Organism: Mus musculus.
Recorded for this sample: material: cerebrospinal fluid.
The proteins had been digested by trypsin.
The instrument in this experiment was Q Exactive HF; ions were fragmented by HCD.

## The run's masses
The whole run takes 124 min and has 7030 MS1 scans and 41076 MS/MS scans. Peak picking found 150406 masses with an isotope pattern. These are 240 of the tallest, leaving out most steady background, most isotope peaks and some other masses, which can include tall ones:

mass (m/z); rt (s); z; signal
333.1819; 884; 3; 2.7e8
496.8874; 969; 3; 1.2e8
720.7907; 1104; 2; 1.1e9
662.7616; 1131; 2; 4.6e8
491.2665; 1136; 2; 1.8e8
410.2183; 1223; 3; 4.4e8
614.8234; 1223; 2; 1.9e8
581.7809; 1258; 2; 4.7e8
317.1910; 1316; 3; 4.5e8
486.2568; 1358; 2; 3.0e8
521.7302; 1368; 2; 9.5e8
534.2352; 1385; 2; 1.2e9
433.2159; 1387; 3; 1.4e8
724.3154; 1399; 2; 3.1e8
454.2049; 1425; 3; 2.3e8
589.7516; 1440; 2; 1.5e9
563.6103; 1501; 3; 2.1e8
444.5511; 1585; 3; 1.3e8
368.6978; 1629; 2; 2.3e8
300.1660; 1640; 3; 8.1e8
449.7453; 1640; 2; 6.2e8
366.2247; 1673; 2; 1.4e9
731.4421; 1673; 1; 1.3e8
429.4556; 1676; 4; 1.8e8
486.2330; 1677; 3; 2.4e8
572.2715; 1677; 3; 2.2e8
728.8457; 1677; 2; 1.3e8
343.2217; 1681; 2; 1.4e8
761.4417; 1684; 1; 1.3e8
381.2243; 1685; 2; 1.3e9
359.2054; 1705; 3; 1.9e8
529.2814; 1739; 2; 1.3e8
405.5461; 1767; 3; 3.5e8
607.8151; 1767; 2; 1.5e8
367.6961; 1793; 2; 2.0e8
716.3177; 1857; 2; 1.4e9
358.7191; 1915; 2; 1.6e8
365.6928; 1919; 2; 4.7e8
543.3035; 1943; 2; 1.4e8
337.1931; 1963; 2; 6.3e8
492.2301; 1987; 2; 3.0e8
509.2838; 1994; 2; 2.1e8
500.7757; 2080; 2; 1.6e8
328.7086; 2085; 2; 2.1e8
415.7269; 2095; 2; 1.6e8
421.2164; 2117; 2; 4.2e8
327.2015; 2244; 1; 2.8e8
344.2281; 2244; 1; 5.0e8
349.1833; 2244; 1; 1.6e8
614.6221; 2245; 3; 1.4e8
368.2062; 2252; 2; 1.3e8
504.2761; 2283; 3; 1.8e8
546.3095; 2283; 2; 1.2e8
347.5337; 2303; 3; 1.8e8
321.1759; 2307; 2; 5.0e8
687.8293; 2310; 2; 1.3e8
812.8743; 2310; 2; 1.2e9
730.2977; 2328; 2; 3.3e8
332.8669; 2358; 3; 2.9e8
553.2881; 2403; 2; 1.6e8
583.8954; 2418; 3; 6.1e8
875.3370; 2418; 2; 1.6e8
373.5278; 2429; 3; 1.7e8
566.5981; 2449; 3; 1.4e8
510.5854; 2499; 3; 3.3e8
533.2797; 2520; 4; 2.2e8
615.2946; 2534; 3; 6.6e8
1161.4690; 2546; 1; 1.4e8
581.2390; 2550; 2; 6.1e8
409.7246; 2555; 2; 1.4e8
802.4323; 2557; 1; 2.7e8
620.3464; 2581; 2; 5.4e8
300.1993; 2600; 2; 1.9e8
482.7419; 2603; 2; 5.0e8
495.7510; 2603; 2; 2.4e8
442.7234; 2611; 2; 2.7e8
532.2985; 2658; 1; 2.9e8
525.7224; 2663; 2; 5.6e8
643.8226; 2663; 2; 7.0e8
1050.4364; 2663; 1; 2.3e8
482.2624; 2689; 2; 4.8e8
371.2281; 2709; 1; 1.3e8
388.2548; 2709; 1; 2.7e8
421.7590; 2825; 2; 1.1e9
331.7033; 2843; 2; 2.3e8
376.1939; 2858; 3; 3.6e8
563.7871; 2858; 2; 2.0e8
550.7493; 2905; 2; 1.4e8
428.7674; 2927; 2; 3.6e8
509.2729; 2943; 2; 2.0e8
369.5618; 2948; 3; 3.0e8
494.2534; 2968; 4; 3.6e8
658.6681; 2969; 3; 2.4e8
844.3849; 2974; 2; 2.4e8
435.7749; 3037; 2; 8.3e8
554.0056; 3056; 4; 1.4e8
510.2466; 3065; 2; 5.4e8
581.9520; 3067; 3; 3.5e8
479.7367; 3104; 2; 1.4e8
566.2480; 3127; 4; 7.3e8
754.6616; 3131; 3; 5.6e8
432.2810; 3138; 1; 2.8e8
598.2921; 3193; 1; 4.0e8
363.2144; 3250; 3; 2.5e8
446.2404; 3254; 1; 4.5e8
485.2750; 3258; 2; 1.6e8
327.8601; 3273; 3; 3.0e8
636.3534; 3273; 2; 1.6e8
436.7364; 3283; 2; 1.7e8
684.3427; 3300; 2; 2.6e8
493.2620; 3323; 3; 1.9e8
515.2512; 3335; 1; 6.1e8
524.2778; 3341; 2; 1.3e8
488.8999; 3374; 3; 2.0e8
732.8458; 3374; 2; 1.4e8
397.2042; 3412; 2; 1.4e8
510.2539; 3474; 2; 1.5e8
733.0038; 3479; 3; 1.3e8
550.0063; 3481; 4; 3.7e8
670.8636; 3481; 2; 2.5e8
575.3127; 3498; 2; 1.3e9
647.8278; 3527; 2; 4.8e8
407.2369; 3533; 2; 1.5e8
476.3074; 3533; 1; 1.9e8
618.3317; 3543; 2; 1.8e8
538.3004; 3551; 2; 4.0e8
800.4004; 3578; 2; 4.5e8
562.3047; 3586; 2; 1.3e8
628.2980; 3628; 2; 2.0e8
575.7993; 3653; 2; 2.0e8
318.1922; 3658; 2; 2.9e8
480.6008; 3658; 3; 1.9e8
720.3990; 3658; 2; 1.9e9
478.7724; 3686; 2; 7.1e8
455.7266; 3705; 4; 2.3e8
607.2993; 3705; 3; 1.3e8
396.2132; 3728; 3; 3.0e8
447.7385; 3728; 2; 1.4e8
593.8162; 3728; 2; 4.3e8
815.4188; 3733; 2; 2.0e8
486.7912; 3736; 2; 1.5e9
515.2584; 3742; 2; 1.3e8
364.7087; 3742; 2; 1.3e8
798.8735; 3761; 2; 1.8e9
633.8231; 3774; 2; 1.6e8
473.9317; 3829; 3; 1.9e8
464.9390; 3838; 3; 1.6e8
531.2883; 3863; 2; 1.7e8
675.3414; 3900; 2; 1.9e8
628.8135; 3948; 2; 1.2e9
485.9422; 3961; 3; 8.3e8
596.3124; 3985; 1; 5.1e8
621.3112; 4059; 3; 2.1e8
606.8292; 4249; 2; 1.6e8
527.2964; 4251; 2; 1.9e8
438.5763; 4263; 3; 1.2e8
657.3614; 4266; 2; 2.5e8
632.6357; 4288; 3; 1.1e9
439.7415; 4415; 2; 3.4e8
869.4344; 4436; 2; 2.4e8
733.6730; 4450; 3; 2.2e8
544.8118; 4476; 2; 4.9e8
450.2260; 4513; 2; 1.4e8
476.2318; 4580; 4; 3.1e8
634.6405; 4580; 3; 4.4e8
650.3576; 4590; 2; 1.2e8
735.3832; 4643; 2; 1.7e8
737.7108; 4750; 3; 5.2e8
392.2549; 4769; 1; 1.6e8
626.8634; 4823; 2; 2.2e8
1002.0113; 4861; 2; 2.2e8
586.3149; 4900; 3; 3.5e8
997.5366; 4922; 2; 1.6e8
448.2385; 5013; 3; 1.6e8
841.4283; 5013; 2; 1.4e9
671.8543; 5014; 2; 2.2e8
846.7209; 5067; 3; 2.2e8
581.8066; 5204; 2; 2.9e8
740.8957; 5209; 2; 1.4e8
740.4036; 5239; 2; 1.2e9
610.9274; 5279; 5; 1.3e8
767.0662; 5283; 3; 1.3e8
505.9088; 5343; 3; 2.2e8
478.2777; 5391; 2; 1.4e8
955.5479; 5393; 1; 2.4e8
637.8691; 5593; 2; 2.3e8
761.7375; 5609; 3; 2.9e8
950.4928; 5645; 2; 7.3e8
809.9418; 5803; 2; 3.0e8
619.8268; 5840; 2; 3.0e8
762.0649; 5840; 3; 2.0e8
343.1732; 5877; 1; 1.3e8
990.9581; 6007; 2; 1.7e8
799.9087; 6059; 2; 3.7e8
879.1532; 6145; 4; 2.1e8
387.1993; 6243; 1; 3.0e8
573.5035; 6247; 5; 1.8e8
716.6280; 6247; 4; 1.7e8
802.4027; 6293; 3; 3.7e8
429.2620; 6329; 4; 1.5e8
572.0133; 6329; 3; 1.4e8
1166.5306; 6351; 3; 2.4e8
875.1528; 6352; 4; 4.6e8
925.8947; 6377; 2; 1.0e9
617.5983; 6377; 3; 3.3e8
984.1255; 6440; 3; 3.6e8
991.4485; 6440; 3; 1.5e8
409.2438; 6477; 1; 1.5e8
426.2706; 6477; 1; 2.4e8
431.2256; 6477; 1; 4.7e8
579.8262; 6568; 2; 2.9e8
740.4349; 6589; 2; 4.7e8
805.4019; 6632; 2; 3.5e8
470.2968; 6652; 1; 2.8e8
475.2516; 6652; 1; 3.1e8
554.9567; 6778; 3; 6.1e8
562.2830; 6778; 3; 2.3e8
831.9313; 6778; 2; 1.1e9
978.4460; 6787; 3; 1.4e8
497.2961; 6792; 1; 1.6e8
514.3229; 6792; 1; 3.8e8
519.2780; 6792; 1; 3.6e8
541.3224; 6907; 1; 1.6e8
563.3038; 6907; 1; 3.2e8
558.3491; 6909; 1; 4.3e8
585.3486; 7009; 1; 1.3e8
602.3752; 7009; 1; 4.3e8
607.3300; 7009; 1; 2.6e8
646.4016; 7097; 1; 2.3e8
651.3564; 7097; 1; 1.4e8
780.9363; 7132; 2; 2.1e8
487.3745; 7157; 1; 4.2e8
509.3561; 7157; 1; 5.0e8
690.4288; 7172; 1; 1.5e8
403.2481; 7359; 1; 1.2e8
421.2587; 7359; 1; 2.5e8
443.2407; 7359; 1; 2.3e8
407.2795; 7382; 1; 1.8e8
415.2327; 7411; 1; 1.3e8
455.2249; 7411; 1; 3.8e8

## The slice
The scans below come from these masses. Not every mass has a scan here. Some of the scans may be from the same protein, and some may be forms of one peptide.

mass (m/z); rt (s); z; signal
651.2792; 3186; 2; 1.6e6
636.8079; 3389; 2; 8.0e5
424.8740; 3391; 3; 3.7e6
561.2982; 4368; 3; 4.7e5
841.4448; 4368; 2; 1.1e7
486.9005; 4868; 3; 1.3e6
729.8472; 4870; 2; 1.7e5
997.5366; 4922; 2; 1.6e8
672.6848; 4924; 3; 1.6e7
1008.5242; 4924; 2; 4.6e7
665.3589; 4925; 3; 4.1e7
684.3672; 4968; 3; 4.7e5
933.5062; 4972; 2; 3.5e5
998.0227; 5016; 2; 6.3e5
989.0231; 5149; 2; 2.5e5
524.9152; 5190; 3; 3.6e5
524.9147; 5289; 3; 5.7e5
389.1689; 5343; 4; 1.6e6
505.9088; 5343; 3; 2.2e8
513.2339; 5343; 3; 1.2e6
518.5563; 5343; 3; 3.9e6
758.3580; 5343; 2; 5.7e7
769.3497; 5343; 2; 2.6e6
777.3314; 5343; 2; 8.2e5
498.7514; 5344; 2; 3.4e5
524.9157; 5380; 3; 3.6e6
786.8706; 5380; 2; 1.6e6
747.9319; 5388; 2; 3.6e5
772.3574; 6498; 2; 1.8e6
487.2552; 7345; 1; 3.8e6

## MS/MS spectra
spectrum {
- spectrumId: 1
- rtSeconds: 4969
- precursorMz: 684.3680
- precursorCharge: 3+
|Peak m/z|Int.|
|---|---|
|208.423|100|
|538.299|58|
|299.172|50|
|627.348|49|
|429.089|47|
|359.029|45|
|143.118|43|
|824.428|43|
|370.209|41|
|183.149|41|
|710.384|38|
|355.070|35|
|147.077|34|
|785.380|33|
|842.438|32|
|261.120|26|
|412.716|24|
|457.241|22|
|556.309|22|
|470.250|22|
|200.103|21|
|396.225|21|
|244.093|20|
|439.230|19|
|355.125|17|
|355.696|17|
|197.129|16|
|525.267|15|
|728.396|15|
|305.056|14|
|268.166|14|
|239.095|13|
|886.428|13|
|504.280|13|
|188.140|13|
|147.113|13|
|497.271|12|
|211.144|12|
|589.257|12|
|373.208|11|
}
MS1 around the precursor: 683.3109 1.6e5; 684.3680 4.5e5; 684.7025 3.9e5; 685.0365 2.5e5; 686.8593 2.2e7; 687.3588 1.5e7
Sequences that fit:
1. [+57.0215]-IQASVATNPIITPVAQENQ - leaning, 75%
Protein: Apolipoprotein E (Apoe, P08226), if the peptide is right
Peak labels:
147.077	y(1)
261.120	y(2)
589.257	y(5)
785.380	y(7)
886.428	y(8)
299.172	b(2)
370.209	b(3)
457.241	b(4)
556.309	b(5)
627.348	b(6)
728.396	b(7)
842.438	b(8)
244.093	y(2)-NH3
439.230	b(4)-H2O
538.299	b(5)-H2O
710.384	b(7)-H2O
824.428	b(8)-H2O
143.118	a(1)
183.149	internal PI-CO
197.129	internal PV
200.103	internal QA
211.144	internal PI
268.166	internal PVA
396.225	internal PVAQ
525.267	internal PVAQE

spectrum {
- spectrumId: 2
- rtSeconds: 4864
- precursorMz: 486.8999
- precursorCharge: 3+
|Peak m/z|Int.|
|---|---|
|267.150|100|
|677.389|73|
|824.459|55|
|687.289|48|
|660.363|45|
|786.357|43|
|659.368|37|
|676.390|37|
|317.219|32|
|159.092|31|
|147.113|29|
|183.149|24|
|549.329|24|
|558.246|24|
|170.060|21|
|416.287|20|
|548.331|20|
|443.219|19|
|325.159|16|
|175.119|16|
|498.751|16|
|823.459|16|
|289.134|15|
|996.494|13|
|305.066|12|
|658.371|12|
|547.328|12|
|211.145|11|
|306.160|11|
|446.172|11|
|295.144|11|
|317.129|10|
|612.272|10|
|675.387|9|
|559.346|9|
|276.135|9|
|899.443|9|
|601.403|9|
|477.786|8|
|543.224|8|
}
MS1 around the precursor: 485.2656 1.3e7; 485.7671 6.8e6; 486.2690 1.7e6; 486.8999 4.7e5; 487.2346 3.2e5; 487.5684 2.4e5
Sequences that fit:
1. WFEPIVEDMHR - confident, 98%
Protein: Apolipoprotein E (Apoe, P08226)
Peak labels:
175.119	y(1)
443.219	y(3)
558.246	y(4)
687.289	y(5)
786.357	y(6)
899.443	y(7)
996.494	y(8)
498.751	y(8)(2+)
306.160	a(2)
159.092	imm. W

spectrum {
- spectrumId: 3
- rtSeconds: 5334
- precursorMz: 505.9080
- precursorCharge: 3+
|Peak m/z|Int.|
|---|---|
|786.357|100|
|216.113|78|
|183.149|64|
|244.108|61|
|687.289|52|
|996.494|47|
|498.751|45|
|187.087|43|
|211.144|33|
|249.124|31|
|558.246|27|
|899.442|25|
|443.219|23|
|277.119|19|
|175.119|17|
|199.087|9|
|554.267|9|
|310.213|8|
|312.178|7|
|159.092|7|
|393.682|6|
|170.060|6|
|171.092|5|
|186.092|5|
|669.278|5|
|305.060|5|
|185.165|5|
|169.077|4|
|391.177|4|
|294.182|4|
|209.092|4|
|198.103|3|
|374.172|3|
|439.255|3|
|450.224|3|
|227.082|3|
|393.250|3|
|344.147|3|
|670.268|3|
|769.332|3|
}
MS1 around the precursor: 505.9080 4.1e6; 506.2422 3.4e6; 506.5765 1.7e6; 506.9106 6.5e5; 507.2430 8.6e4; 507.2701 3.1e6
Compared with scan 2, the neutral mass is about 57.02 Da heavier. Recurring here: scan 2's y(1), y(3), y(4), y(5), y(6), y(7), y(8) and y(8)(2+).
Sequences that fit:
1. GWFEPIVEDMHR - confident, 99%
Protein: Apolipoprotein E (Apoe, P08226)
Peak labels:
175.119	y(1)
312.178	y(2)
443.219	y(3)
558.246	y(4)
687.289	y(5)
344.147	y(5)(2+)
786.357	y(6)
393.682	y(6)(2+)
899.442	y(7)
450.224	y(7)(2+)
996.494	y(8)
498.751	y(8)(2+)
244.108	b(2)
391.177	b(3)
669.278	y(5)-H2O
670.268	y(5)-NH3
769.332	y(6)-NH3
554.267	y(9)-H2O(2+)
216.113	a(2)
183.149	internal PI-CO
211.144	internal PI
249.124	internal FE-CO
277.119	internal FE
310.213	internal PIV
374.172	internal FEP
439.255	internal EPIV
159.092	imm. W

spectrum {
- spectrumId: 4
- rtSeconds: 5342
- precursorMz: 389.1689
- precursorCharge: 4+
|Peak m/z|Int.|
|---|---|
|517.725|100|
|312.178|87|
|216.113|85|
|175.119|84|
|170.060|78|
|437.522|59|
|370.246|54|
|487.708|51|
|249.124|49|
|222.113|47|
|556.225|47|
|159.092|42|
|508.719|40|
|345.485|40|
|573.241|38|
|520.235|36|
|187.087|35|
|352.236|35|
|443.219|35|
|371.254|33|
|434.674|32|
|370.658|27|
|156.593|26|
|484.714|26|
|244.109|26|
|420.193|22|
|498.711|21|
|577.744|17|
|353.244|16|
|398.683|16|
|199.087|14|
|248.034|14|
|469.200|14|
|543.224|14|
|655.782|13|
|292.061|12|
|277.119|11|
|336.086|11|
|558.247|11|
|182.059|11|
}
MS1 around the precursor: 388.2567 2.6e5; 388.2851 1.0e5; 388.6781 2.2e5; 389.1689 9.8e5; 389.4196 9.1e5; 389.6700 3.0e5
Against scan 3, this peptide measures about 37.94 Da heavier. Shared peaks include scan 3's b(2), y(1), y(2), y(3) and y(4). Shifted by that mass, divided by the ion's charge: that scan's y(7)(2+) to 469.200, y(8)(2+) to 517.725.
Sequences that fit:
1. GWFEPIVEDMHR, carrying a calcium ion in place of two protons (+37.947 Da) at an undetermined site - fairly confident, 90%
Protein: Apolipoprotein E (Apoe, P08226)
Peak labels:
175.119	y(1)
312.178	y(2)
156.593	y(2)(2+)
443.219	y(3)
222.113	y(3)(2+)
558.247	y(4)
469.200	y(7)(2+)
517.725	y(8)(2+)
345.485	y(8)(3+)
655.782	y(10)(2+)
437.522	y(10)(3+)
244.109	b(2)
508.719	y(8)-H2O(2+)
573.241	y(9)-H2O(2+)
216.113	a(2)
249.124	internal FE-CO
277.119	internal FE
159.092	imm. W

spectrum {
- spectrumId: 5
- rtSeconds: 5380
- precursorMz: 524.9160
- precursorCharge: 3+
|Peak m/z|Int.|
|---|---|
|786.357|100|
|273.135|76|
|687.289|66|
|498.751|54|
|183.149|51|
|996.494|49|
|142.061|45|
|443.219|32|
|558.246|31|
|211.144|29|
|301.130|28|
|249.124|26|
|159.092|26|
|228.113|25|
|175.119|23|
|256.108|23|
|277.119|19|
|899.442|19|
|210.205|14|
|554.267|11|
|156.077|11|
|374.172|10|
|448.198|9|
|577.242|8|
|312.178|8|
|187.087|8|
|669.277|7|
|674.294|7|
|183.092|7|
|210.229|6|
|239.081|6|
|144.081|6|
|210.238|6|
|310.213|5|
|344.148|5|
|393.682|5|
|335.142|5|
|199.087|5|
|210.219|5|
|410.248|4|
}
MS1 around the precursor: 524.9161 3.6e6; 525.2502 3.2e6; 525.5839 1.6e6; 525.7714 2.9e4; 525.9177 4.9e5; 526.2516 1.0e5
Against scan 3, this peptide measures about 57.02 Da heavier. Recurring here: that scan's y(4), y(5), y(5)(2+), y(6), y(6)(2+), y(7), y(8) and y(8)(2+). Shifted by that mass: scan 3's b(2) to 301.130, b(3) to 448.198.
Sequences that fit:
1. [+57.0215]-GWFEPIVEDMHR - leaning, 75%
Protein: Apolipoprotein E (Apoe, P08226), if the peptide is right
Peak labels:
175.119	y(1)
312.178	y(2)
443.219	y(3)
558.246	y(4)
687.289	y(5)
344.148	y(5)(2+)
786.357	y(6)
393.682	y(6)(2+)
899.442	y(7)
996.494	y(8)
498.751	y(8)(2+)
301.130	b(2)
448.198	b(3)
577.242	b(4)
674.294	b(5)
669.277	y(5)-H2O
335.142	y(5)-H2O(2+)
554.267	y(9)-H2O(2+)
273.135	a(2)
183.149	internal PI-CO
211.144	internal PI
249.124	internal FE-CO
277.119	internal FE
310.213	internal PIV
374.172	internal FEP
159.092	imm. W

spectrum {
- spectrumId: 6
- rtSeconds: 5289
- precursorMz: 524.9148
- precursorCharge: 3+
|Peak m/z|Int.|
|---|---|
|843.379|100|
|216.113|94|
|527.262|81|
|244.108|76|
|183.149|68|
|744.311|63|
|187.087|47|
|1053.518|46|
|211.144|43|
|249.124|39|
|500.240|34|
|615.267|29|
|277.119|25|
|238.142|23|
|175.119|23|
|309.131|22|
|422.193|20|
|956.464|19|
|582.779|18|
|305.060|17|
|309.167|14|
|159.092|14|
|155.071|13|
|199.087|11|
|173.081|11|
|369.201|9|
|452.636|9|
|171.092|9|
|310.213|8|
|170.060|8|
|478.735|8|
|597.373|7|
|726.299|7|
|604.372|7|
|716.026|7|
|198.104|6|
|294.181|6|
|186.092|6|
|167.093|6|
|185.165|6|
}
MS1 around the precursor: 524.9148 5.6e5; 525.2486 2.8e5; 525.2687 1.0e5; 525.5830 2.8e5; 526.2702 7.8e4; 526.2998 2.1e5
Relative to scan 3, this peptide measures about 57.02 Da heavier. Recurring here: scan 3's b(2) and y(1). Shifted by that mass: that scan's y(2) to 369.201, y(3) to 500.240, y(4) to 615.267, y(5) to 744.311, y(6) to 843.379.
Sequences that fit:
1. GWFEPIVEDMH[+57.0215]R - fairly confident, 85%
Protein: Apolipoprotein E (Apoe, P08226)
Peak labels:
175.119	y(1)
369.201	y(2)
500.240	y(3)
615.267	y(4)
744.311	y(5)
843.379	y(6)
422.193	y(6)(2+)
956.464	y(7)
478.735	y(7)(2+)
1053.518	y(8)
527.262	y(8)(2+)
244.108	b(2)
726.299	y(5)-H2O
582.779	y(9)-H2O(2+)
216.113	a(2)
183.149	internal PI-CO
211.144	internal PI
249.124	internal FE-CO
277.119	internal FE
310.213	internal PIV
159.092	imm. W

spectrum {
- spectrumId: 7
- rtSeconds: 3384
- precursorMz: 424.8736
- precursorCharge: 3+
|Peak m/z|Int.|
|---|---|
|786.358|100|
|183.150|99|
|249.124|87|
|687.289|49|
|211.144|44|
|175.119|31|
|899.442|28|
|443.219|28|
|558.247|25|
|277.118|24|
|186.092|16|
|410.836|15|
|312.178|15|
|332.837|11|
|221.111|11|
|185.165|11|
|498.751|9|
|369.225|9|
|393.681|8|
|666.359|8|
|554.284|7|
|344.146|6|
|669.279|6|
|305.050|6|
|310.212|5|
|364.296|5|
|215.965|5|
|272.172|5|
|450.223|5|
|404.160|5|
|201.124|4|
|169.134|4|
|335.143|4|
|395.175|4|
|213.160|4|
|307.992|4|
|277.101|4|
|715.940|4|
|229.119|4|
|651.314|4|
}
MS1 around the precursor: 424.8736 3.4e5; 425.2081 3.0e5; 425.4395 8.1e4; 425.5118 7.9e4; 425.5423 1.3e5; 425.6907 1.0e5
Relative to scan 2, the neutral mass is about 186.08 Da lighter. Recurring here: scan 2's y(1), y(3), y(4), y(5), y(6), y(7) and y(8)(2+).
Sequences that fit:
1. FEPIVEDMHR - confident, 99%
Protein: Apolipoprotein E (Apoe, P08226)
Peak labels:
175.119	y(1)
312.178	y(2)
443.219	y(3)
558.247	y(4)
687.289	y(5)
344.146	y(5)(2+)
786.358	y(6)
393.681	y(6)(2+)
899.442	y(7)
450.223	y(7)(2+)
498.751	y(8)(2+)
332.837	y(8)(3+)
277.118	b(2)
669.279	y(5)-H2O
335.143	y(5)-H2O(2+)
249.124	a(2)
183.150	internal PI-CO
185.165	internal IV-CO
201.124	internal VE-CO
211.144	internal PI
213.160	internal IV
229.119	internal VE
310.212	internal PIV
554.284	internal PIVED

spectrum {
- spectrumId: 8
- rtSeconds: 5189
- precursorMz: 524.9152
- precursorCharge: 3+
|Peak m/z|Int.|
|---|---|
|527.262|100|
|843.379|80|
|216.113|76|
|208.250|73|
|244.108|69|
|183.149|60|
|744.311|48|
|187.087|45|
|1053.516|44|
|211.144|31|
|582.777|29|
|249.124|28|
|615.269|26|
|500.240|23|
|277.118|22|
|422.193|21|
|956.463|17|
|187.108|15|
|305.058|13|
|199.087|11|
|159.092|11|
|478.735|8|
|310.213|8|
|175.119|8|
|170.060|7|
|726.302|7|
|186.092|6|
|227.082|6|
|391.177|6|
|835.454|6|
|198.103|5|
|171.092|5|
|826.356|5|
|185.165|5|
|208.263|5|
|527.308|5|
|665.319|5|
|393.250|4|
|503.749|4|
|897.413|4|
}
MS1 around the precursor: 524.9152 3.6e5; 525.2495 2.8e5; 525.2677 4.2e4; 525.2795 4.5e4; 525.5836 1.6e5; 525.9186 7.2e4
The same precursor as scan 6, but 2 min earlier. Shared peaks include scan 6's y(4), y(5), y(6), y(6)(2+), y(7), y(7)(2+), y(8) and y(8)(2+).
Sequences that fit:
1. GWFEPIVEDMH[+57.0215]R - tentative, 50%
2. GWFEPIVEDM[+57.0215]HR - doubtful, 25%
These differ only in where the modification sits.
Protein: Apolipoprotein E (Apoe, P08226), if the peptide is right
Peak labels (best match):
175.119	y(1)
500.240	y(3)
615.269	y(4)
744.311	y(5)
843.379	y(6)
422.193	y(6)(2+)
956.463	y(7)
478.735	y(7)(2+)
1053.516	y(8)
527.262	y(8)(2+)
665.319	y(10)(2+)
244.108	b(2)
391.177	b(3)
726.302	y(5)-H2O
826.356	y(6)-NH3
582.777	y(9)-H2O(2+)
216.113	a(2)
183.149	internal PI-CO
211.144	internal PI
249.124	internal FE-CO
277.118	internal FE
310.213	internal PIV
159.092	imm. W

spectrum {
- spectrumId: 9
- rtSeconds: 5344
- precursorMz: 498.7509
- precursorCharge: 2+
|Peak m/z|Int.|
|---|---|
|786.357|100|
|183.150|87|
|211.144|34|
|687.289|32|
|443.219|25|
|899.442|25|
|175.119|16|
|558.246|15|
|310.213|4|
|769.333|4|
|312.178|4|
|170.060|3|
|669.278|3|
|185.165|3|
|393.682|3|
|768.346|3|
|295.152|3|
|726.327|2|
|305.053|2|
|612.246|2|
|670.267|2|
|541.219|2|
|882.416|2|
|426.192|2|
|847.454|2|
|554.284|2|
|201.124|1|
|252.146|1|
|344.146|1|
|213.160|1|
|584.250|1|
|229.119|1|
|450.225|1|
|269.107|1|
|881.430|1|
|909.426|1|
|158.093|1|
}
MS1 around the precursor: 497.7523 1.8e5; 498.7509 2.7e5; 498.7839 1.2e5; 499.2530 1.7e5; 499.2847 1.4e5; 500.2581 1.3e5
Against scan 7, this peptide measures about 276.11 Da lighter. The peaks in common include that scan's y(3), y(4), y(5), y(5)(2+), y(6), y(6)(2+), y(7) and y(7)(2+).
Sequences that fit:
1. PIVEDMHR - confident, 99%
Protein: Apolipoprotein E (Apoe, P08226)
Peak labels:
175.119	y(1)
312.178	y(2)
443.219	y(3)
558.246	y(4)
687.289	y(5)
344.146	y(5)(2+)
786.357	y(6)
393.682	y(6)(2+)
899.442	y(7)
450.225	y(7)(2+)
211.144	b(2)
310.213	b(3)
554.284	b(5)
158.093	y(1)-NH3
295.152	y(2)-NH3
426.192	y(3)-NH3
541.219	y(4)-NH3
669.278	y(5)-H2O
670.267	y(5)-NH3
768.346	y(6)-H2O
769.333	y(6)-NH3
881.430	y(7)-H2O
882.416	y(7)-NH3
183.150	a(2)
185.165	internal IV-CO
201.124	internal VE-CO
213.160	internal IV
229.119	internal VE
269.107	internal MH

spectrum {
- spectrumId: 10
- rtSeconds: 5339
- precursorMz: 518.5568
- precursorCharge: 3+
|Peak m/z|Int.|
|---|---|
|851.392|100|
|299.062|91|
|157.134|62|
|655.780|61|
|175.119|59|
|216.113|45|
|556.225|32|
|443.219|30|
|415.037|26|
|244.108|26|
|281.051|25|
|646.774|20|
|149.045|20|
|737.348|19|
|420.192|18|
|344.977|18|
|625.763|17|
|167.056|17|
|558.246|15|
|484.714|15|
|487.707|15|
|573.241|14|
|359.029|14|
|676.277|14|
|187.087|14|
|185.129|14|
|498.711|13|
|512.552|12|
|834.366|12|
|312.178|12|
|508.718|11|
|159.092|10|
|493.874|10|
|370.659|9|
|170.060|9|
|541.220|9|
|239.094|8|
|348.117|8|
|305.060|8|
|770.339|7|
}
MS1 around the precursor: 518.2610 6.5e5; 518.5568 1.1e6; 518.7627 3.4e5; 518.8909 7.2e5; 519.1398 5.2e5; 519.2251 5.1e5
Sequences that fit:
1. GWFEPIVEDMHR, carrying a calcium ion in place of two protons (+37.947 Da) at an undetermined site - tentative, 40%
Protein: Apolipoprotein E (Apoe, P08226), if the peptide is right
Peak labels:
175.119	y(1)
312.178	y(2)
443.219	y(3)
558.246	y(4)
655.780	y(10)(2+)
244.108	b(2)
541.220	y(4)-NH3
573.241	y(9)-H2O(2+)
646.774	y(10)-H2O(2+)
216.113	a(2)
512.552	parent-H2O(3+)
159.092	imm. W

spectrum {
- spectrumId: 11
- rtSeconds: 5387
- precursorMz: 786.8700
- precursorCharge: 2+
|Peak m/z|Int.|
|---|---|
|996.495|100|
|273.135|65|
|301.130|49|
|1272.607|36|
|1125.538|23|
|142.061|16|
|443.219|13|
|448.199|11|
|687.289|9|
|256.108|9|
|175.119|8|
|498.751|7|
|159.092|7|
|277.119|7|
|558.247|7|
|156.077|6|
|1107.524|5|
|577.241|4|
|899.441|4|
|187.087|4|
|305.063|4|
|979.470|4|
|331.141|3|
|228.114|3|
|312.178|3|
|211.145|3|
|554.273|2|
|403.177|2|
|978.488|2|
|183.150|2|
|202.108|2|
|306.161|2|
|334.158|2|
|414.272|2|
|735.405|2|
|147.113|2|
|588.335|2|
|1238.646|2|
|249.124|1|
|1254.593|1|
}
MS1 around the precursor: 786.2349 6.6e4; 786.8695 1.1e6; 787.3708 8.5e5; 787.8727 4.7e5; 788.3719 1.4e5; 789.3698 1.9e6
Relative to scan 3, this peptide measures about 57.02 Da heavier. The peaks in common include that scan's y(1), y(2), y(3), y(4), y(5), y(7), y(8) and y(8)(2+). Shifted by that mass: scan 3's b(2) to 301.130, b(3) to 448.199.
Sequences that fit:
1. [+57.0215]-GWFEPIVEDMHR - leaning, 65%
Protein: Apolipoprotein E (Apoe, P08226), if the peptide is right
Peak labels:
175.119	y(1)
312.178	y(2)
443.219	y(3)
558.247	y(4)
687.289	y(5)
899.441	y(7)
996.495	y(8)
498.751	y(8)(2+)
1125.538	y(9)
1272.607	y(10)
301.130	b(2)
448.199	b(3)
577.241	b(4)
978.488	y(8)-H2O
979.470	y(8)-NH3
1107.524	y(9)-H2O
554.273	y(9)-H2O(2+)
1254.593	y(10)-H2O
273.135	a(2)
183.150	internal PI-CO
211.145	internal PI
249.124	internal FE-CO
277.119	internal FE
306.161	internal WF-CO
334.158	internal WF
159.092	imm. W

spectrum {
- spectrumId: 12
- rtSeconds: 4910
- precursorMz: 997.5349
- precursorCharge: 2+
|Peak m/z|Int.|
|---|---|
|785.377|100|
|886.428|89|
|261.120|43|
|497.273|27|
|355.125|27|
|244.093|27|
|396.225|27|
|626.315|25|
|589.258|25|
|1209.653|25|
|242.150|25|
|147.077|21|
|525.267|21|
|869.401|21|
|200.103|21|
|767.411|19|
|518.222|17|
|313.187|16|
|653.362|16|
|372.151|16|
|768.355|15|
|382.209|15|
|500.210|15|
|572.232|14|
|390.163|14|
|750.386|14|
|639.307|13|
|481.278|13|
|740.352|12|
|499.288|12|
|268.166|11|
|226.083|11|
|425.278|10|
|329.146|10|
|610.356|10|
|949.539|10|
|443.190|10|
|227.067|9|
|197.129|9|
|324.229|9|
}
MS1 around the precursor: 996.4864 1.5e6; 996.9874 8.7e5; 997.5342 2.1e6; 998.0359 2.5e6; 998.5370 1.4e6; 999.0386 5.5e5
Sequences that fit:
1. IQASVATNPIITPVAQENQ - confident, 99%
Protein: Apolipoprotein E (Apoe, P08226)
Peak labels:
147.077	y(1)
261.120	y(2)
390.163	y(3)
518.222	y(4)
589.258	y(5)
785.377	y(7)
886.428	y(8)
1209.653	y(11)
242.150	b(2)
313.187	b(3)
499.288	b(5)
244.093	y(2)-NH3
372.151	y(3)-H2O
500.210	y(4)-H2O
572.232	y(5)-NH3
768.355	y(7)-NH3
869.401	y(8)-NH3
382.209	b(4)-H2O
481.278	b(5)-H2O
653.362	b(7)-H2O
767.411	b(8)-H2O
197.129	internal PV
200.103	internal QA
268.166	internal PVA
324.229	internal PII
329.146	internal AQE
396.225	internal PVAQ
425.278	internal PIIT
443.190	internal AQEN
525.267	internal PVAQE
639.307	internal PVAQEN

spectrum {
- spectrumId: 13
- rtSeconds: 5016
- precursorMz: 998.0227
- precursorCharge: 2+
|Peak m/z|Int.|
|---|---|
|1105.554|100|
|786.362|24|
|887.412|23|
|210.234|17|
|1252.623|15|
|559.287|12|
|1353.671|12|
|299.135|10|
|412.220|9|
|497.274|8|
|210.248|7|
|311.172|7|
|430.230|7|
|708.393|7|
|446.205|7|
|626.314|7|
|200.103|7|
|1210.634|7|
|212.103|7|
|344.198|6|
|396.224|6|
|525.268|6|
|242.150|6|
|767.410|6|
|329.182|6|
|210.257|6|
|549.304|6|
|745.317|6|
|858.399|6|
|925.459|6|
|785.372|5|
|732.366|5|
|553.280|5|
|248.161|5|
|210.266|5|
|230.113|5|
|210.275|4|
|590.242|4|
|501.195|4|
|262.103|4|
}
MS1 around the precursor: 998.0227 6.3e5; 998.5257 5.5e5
Relative to scan 12, the neutral mass is about 0.98 Da heavier. Recurring here: scan 12's b(2). Shifted by that mass: that scan's y(2) to 262.103, y(5) to 590.242, y(7) to 786.362, y(8) to 887.412, y(11) to 1210.634.
Sequences that fit:
1. IQASVATNPIITPVAQEN[+0.9840]Q - leaning, 75%
2. IQASVATNPIITPVAQENQ[+0.9840] - doubtful, 15%
These differ only in where the modification sits.
Protein: Apolipoprotein E (Apoe, P08226)
Peak labels (best match):
262.103	y(2)
590.242	y(5)
786.362	y(7)
887.412	y(8)
1210.634	y(11)
242.150	b(2)
501.195	y(4)-H2O
767.410	b(8)-H2O

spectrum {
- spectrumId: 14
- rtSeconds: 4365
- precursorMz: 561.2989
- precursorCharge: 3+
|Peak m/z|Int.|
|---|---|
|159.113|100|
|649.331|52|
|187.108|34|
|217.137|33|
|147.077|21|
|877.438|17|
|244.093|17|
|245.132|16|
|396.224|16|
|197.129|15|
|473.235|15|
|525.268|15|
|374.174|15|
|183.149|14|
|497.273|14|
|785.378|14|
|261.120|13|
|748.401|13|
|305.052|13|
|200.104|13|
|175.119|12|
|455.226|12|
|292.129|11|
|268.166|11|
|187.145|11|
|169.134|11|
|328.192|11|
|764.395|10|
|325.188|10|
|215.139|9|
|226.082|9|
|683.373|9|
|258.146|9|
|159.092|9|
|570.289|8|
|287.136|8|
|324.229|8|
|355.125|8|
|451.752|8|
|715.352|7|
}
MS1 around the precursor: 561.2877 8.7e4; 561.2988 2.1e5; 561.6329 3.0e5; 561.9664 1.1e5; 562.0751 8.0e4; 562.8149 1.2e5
Against scan 12, the neutral mass is about 312.18 Da lighter. Recurring here: scan 12's y(1), y(2) and y(7). Shifted by that mass: that scan's b(5) to 187.108 (b(2) here).
Sequences that fit:
1. SVATNPIITPVAQENQ - confident, 99%
Protein: Apolipoprotein E (Apoe, P08226)
Peak labels:
147.077	y(1)
261.120	y(2)
785.378	y(7)
187.108	b(2)
258.146	b(3)
473.235	b(5)
570.289	b(6)
683.373	b(7)
244.093	y(2)-NH3
455.226	b(5)-H2O
159.113	a(2)
268.166	internal PVA
287.136	internal ATN
324.229	internal PII
325.188	internal NPI
396.224	internal PVAQ
525.268	internal PVAQE

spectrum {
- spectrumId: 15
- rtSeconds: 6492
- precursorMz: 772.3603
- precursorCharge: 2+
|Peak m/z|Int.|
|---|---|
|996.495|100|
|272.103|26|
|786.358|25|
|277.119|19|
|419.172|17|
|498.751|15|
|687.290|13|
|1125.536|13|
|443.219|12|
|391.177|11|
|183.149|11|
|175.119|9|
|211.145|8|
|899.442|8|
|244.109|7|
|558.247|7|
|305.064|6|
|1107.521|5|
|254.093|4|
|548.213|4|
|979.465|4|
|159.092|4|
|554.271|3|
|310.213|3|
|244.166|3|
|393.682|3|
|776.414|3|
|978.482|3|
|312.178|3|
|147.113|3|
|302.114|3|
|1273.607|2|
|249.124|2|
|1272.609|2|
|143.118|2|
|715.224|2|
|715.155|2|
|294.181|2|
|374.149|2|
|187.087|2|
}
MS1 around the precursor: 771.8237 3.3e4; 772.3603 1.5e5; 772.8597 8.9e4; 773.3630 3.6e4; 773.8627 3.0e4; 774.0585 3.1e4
Compared with scan 3, this peptide measures about 28.00 Da heavier. Recurring here: scan 3's y(3), y(4), y(5), y(6), y(6)(2+), y(7), y(8) and y(8)(2+). Moved by the same mass: scan 3's b(3) to 419.172.
Sequences that fit:
1. [+27.9949]-GWFEPIVEDMHR - fairly confident, 90%
Protein: Apolipoprotein E (Apoe, P08226)
Peak labels:
175.119	y(1)
312.178	y(2)
443.219	y(3)
558.247	y(4)
687.290	y(5)
786.358	y(6)
393.682	y(6)(2+)
899.442	y(7)
996.495	y(8)
498.751	y(8)(2+)
1125.536	y(9)
1272.609	y(10)
272.103	b(2)
419.172	b(3)
548.213	b(4)
978.482	y(8)-H2O
979.465	y(8)-NH3
1107.521	y(9)-H2O
554.271	y(9)-H2O(2+)
254.093	b(2)-H2O
244.109	a(2)
391.177	a(3)
183.149	internal PI-CO
211.145	internal PI
249.124	internal FE-CO
277.119	internal FE
310.213	internal PIV
159.092	imm. W
1273.607	y(10) 13C

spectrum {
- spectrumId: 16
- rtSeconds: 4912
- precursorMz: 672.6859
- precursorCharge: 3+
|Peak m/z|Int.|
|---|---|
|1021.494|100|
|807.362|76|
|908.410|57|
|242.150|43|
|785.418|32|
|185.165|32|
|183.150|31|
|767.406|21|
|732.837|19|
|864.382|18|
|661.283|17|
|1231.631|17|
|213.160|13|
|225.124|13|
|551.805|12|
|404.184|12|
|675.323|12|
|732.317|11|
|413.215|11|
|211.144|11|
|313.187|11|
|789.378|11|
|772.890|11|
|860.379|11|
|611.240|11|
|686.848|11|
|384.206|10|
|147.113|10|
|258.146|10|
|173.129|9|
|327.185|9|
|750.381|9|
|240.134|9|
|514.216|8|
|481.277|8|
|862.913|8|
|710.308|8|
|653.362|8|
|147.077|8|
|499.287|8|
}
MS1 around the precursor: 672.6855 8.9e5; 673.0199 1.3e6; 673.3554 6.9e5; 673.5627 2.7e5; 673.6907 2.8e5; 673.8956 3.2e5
Against scan 12, the neutral mass is about 21.98 Da heavier. The peaks in common include scan 12's b(2), b(3), b(5) and y(1). Shifted by that mass: scan 12's y(5) to 611.240, y(7) to 807.362, y(8) to 908.410, y(11) to 1231.631.
Sequences that fit:
1. IQASVATNPIITPVAQENQ, carrying a sodium ion in place of a proton (+21.982 Da) at an undetermined site - fairly confident, 90%
Protein: Apolipoprotein E (Apoe, P08226)
Peak labels:
147.077	y(1)
611.240	y(5)
710.308	y(6)
807.362	y(7)
908.410	y(8)
1021.494	y(9)
1231.631	y(11)
242.150	b(2)
313.187	b(3)
499.287	b(5)
785.418	b(8)
225.124	b(2)-NH3
481.277	b(5)-H2O
653.362	b(7)-H2O
767.406	b(8)-H2O
183.150	internal PI-CO
211.144	internal PI
240.134	internal ASV-H2O
258.146	internal ASV

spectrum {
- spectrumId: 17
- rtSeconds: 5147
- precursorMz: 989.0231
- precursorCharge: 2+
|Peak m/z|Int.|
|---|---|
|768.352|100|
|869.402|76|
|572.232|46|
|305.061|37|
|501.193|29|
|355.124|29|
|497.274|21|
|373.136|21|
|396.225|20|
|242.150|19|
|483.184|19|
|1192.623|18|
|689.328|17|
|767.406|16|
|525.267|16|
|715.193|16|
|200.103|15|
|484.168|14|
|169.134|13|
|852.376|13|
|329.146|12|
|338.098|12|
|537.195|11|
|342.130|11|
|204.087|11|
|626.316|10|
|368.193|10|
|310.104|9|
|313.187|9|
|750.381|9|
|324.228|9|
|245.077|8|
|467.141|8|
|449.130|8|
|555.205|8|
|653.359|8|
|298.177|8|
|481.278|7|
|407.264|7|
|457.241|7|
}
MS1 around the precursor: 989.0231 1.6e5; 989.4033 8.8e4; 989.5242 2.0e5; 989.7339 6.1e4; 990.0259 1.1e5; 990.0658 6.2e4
Sequences that fit:
1. IQASVATNPIITPVAQEN[-17.0265]Q - doubtful, 25%
2. IQASVATNPIITPVAQENQ[-17.0265] - doubtful, 15%
These differ only in where the modification sits.
Protein: Apolipoprotein E (Apoe, P08226), if the peptide is right
Peak labels (best match):
373.136	y(3)
501.193	y(4)
572.232	y(5)
768.352	y(7)
869.402	y(8)
1192.623	y(11)
242.150	b(2)
313.187	b(3)
355.124	y(3)-H2O
483.184	y(4)-H2O
484.168	y(4)-NH3
555.205	y(5)-NH3
852.376	y(8)-NH3
481.278	b(5)-H2O
653.359	b(7)-H2O
767.406	b(8)-H2O
200.103	internal QA
298.177	internal TPV
324.228	internal PII
329.146	internal AQE
396.225	internal PVAQ
525.267	internal PVAQE

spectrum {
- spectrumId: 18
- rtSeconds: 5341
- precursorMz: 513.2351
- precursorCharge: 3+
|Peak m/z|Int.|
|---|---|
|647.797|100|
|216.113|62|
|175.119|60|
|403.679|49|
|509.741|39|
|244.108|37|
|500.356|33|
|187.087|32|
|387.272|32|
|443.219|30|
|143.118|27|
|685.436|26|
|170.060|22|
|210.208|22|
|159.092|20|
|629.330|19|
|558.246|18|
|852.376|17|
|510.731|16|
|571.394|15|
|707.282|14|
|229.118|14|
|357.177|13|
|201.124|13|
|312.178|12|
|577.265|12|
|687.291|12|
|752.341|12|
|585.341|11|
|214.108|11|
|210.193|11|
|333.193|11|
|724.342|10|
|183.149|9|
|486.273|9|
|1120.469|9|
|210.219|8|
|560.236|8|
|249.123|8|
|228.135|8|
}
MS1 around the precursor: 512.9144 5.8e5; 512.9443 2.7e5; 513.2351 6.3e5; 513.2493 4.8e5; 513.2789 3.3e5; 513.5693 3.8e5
Compared with scan 3, this peptide measures about 21.98 Da heavier. The peaks in common include scan 3's b(2), y(1), y(2), y(3), y(4) and y(5).
Sequences that fit:
1. GWFEPIVEDMHR and a sodium ion in place of a proton (+21.982 Da), position not fixed by the fragments - fairly confident, 90%
Protein: Apolipoprotein E (Apoe, P08226)
Peak labels:
175.119	y(1)
312.178	y(2)
443.219	y(3)
558.246	y(4)
687.291	y(5)
647.797	y(10)(2+)
244.108	b(2)
752.341	b(6)
216.113	a(2)
724.342	a(6)
201.124	internal VE-CO
229.118	internal VE
159.092	imm. W

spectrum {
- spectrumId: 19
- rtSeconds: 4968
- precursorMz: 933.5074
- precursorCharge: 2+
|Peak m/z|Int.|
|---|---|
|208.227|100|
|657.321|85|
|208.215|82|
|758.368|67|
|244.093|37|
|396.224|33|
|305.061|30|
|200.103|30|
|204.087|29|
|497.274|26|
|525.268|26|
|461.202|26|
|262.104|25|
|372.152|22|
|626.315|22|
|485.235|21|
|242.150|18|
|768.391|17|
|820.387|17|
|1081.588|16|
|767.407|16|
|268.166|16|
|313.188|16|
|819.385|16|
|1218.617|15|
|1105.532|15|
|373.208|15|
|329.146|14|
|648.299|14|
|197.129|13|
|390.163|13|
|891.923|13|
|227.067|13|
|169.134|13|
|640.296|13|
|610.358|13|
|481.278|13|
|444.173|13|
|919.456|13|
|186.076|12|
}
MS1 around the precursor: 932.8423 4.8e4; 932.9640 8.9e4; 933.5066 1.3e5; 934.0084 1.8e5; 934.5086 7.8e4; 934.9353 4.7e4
Compared with scan 12, the neutral mass is about 128.06 Da lighter. Recurring here: scan 12's b(2) and b(3). Shifted by that mass: scan 12's y(3) to 262.104 (y(2) here), y(4) to 390.163 (y(3) here), y(5) to 461.202 (y(4) here), y(7) to 657.321 (y(6) here), y(8) to 758.368 (y(7) here).
Sequences that fit:
1. IQASVATNPIITPVAQEN - fairly confident, 90%
Protein: Apolipoprotein E (Apoe, P08226)
Peak labels:
262.104	y(2)
390.163	y(3)
461.202	y(4)
657.321	y(6)
758.368	y(7)
1081.588	y(10)
242.150	b(2)
313.188	b(3)
244.093	y(2)-H2O
372.152	y(3)-H2O
444.173	y(4)-NH3
640.296	y(6)-NH3
481.278	b(5)-H2O
767.407	b(8)-H2O
768.391	b(8)-NH3
268.166	internal PVA
329.146	internal AQE
396.224	internal PVAQ
525.268	internal PVAQE

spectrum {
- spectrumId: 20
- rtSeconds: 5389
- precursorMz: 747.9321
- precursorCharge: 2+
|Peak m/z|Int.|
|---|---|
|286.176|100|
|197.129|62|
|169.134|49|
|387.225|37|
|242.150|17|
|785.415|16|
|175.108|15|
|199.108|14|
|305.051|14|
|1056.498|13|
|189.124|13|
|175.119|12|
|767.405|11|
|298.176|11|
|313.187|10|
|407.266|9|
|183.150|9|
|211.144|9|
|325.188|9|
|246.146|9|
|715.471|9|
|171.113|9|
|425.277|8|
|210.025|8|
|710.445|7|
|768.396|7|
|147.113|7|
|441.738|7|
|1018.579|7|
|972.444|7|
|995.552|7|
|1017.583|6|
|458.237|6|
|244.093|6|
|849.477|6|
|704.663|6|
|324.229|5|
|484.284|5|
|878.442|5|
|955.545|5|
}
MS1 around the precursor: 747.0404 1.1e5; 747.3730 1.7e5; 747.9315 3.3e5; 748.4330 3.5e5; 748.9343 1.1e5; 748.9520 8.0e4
Against scan 19, this peptide measures about 371.15 Da lighter. Recurring here: scan 19's b(2) and b(3). Moved by the same mass: scan 19's y(6) to 286.176 (y(3) here), y(7) to 387.225 (y(4) here), y(10) to 710.445 (y(7) here).
Sequences that fit:
1. IQASVATNPIITPVA - confident, 99%
Protein: Apolipoprotein E (Apoe, P08226)
Peak labels:
189.124	y(2)
286.176	y(3)
387.225	y(4)
710.445	y(7)
242.150	b(2)
313.187	b(3)
785.415	b(8)
995.552	b(10)
171.113	y(2)-H2O
767.405	b(8)-H2O
768.396	b(8)-NH3
298.176	internal TPV
324.229	internal PII
325.188	internal NPI
425.277	internal PIIT

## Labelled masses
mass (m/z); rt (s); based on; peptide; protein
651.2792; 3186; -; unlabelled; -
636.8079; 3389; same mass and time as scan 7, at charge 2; FEPIVEDMHR; Apoe
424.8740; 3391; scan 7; FEPIVEDMHR; Apoe
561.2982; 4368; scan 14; SVATNPIITPVAQENQ; Apoe
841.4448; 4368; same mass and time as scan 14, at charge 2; SVATNPIITPVAQENQ; Apoe
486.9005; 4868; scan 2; WFEPIVEDMHR; Apoe
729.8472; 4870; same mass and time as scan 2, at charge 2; WFEPIVEDMHR; Apoe
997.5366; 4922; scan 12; IQASVATNPIITPVAQENQ; Apoe
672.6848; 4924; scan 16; IQASVATNPIITPVAQENQ with a sodium ion in place of a proton (+21.982 Da); the site is not settled; Apoe
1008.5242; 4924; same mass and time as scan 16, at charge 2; IQASVATNPIITPVAQENQ with a sodium ion in place of a proton (+21.982 Da); the site is not settled; Apoe
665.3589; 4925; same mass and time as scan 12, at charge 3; IQASVATNPIITPVAQENQ; Apoe
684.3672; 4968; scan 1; [+57.0215]-IQASVATNPIITPVAQENQ (uncertain); Apoe, if the peptide is right
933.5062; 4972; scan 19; IQASVATNPIITPVAQEN; Apoe
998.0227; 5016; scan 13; IQASVATNPIITPVAQEN[+0.9840]Q (site uncertain); Apoe
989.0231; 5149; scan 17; IQASVATNPIITPVAQEN[-17.0265]Q (only a guess); Apoe, if the peptide is right
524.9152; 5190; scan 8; GWFEPIVEDMH[+57.0215]R (uncertain); Apoe, if the peptide is right
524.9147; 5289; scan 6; GWFEPIVEDMH[+57.0215]R; Apoe
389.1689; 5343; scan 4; GWFEPIVEDMHR with a calcium ion in place of two protons (+37.947 Da); the site is not settled; Apoe
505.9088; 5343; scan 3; GWFEPIVEDMHR; Apoe
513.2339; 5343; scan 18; GWFEPIVEDMHR, carrying a sodium ion in place of a proton (+21.982 Da) at an undetermined site; Apoe
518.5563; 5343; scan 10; GWFEPIVEDMHR + a calcium ion in place of two protons (+37.947 Da) (site open) (only a guess); Apoe, if the peptide is right
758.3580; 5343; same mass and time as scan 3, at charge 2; GWFEPIVEDMHR; Apoe
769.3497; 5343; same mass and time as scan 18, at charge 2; GWFEPIVEDMHR, carrying a sodium ion in place of a proton (+21.982 Da) at an undetermined site; Apoe
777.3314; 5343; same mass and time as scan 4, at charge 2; GWFEPIVEDMHR + a calcium ion in place of two protons (+37.947 Da) (site open); Apoe
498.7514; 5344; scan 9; PIVEDMHR; Apoe
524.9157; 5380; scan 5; [+57.0215]-GWFEPIVEDMHR (uncertain); Apoe, if the peptide is right
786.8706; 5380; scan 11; [+57.0215]-GWFEPIVEDMHR (uncertain); Apoe, if the peptide is right
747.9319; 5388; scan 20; IQASVATNPIITPVA; Apoe
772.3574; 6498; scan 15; [+27.9949]-GWFEPIVEDMHR; Apoe
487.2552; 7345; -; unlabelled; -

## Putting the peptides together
- Scans 2, 3, 4, 6, 7, 9, 12, 13, 14, 15, 16, 18, 19 and 20: 8 peptides of Apolipoprotein E (Apoe, P08226). These scans cover residues 273-284 and 293-311 of its 311 residues. Scans 1, 5, 8, 10, 11 and 17 may belong here too.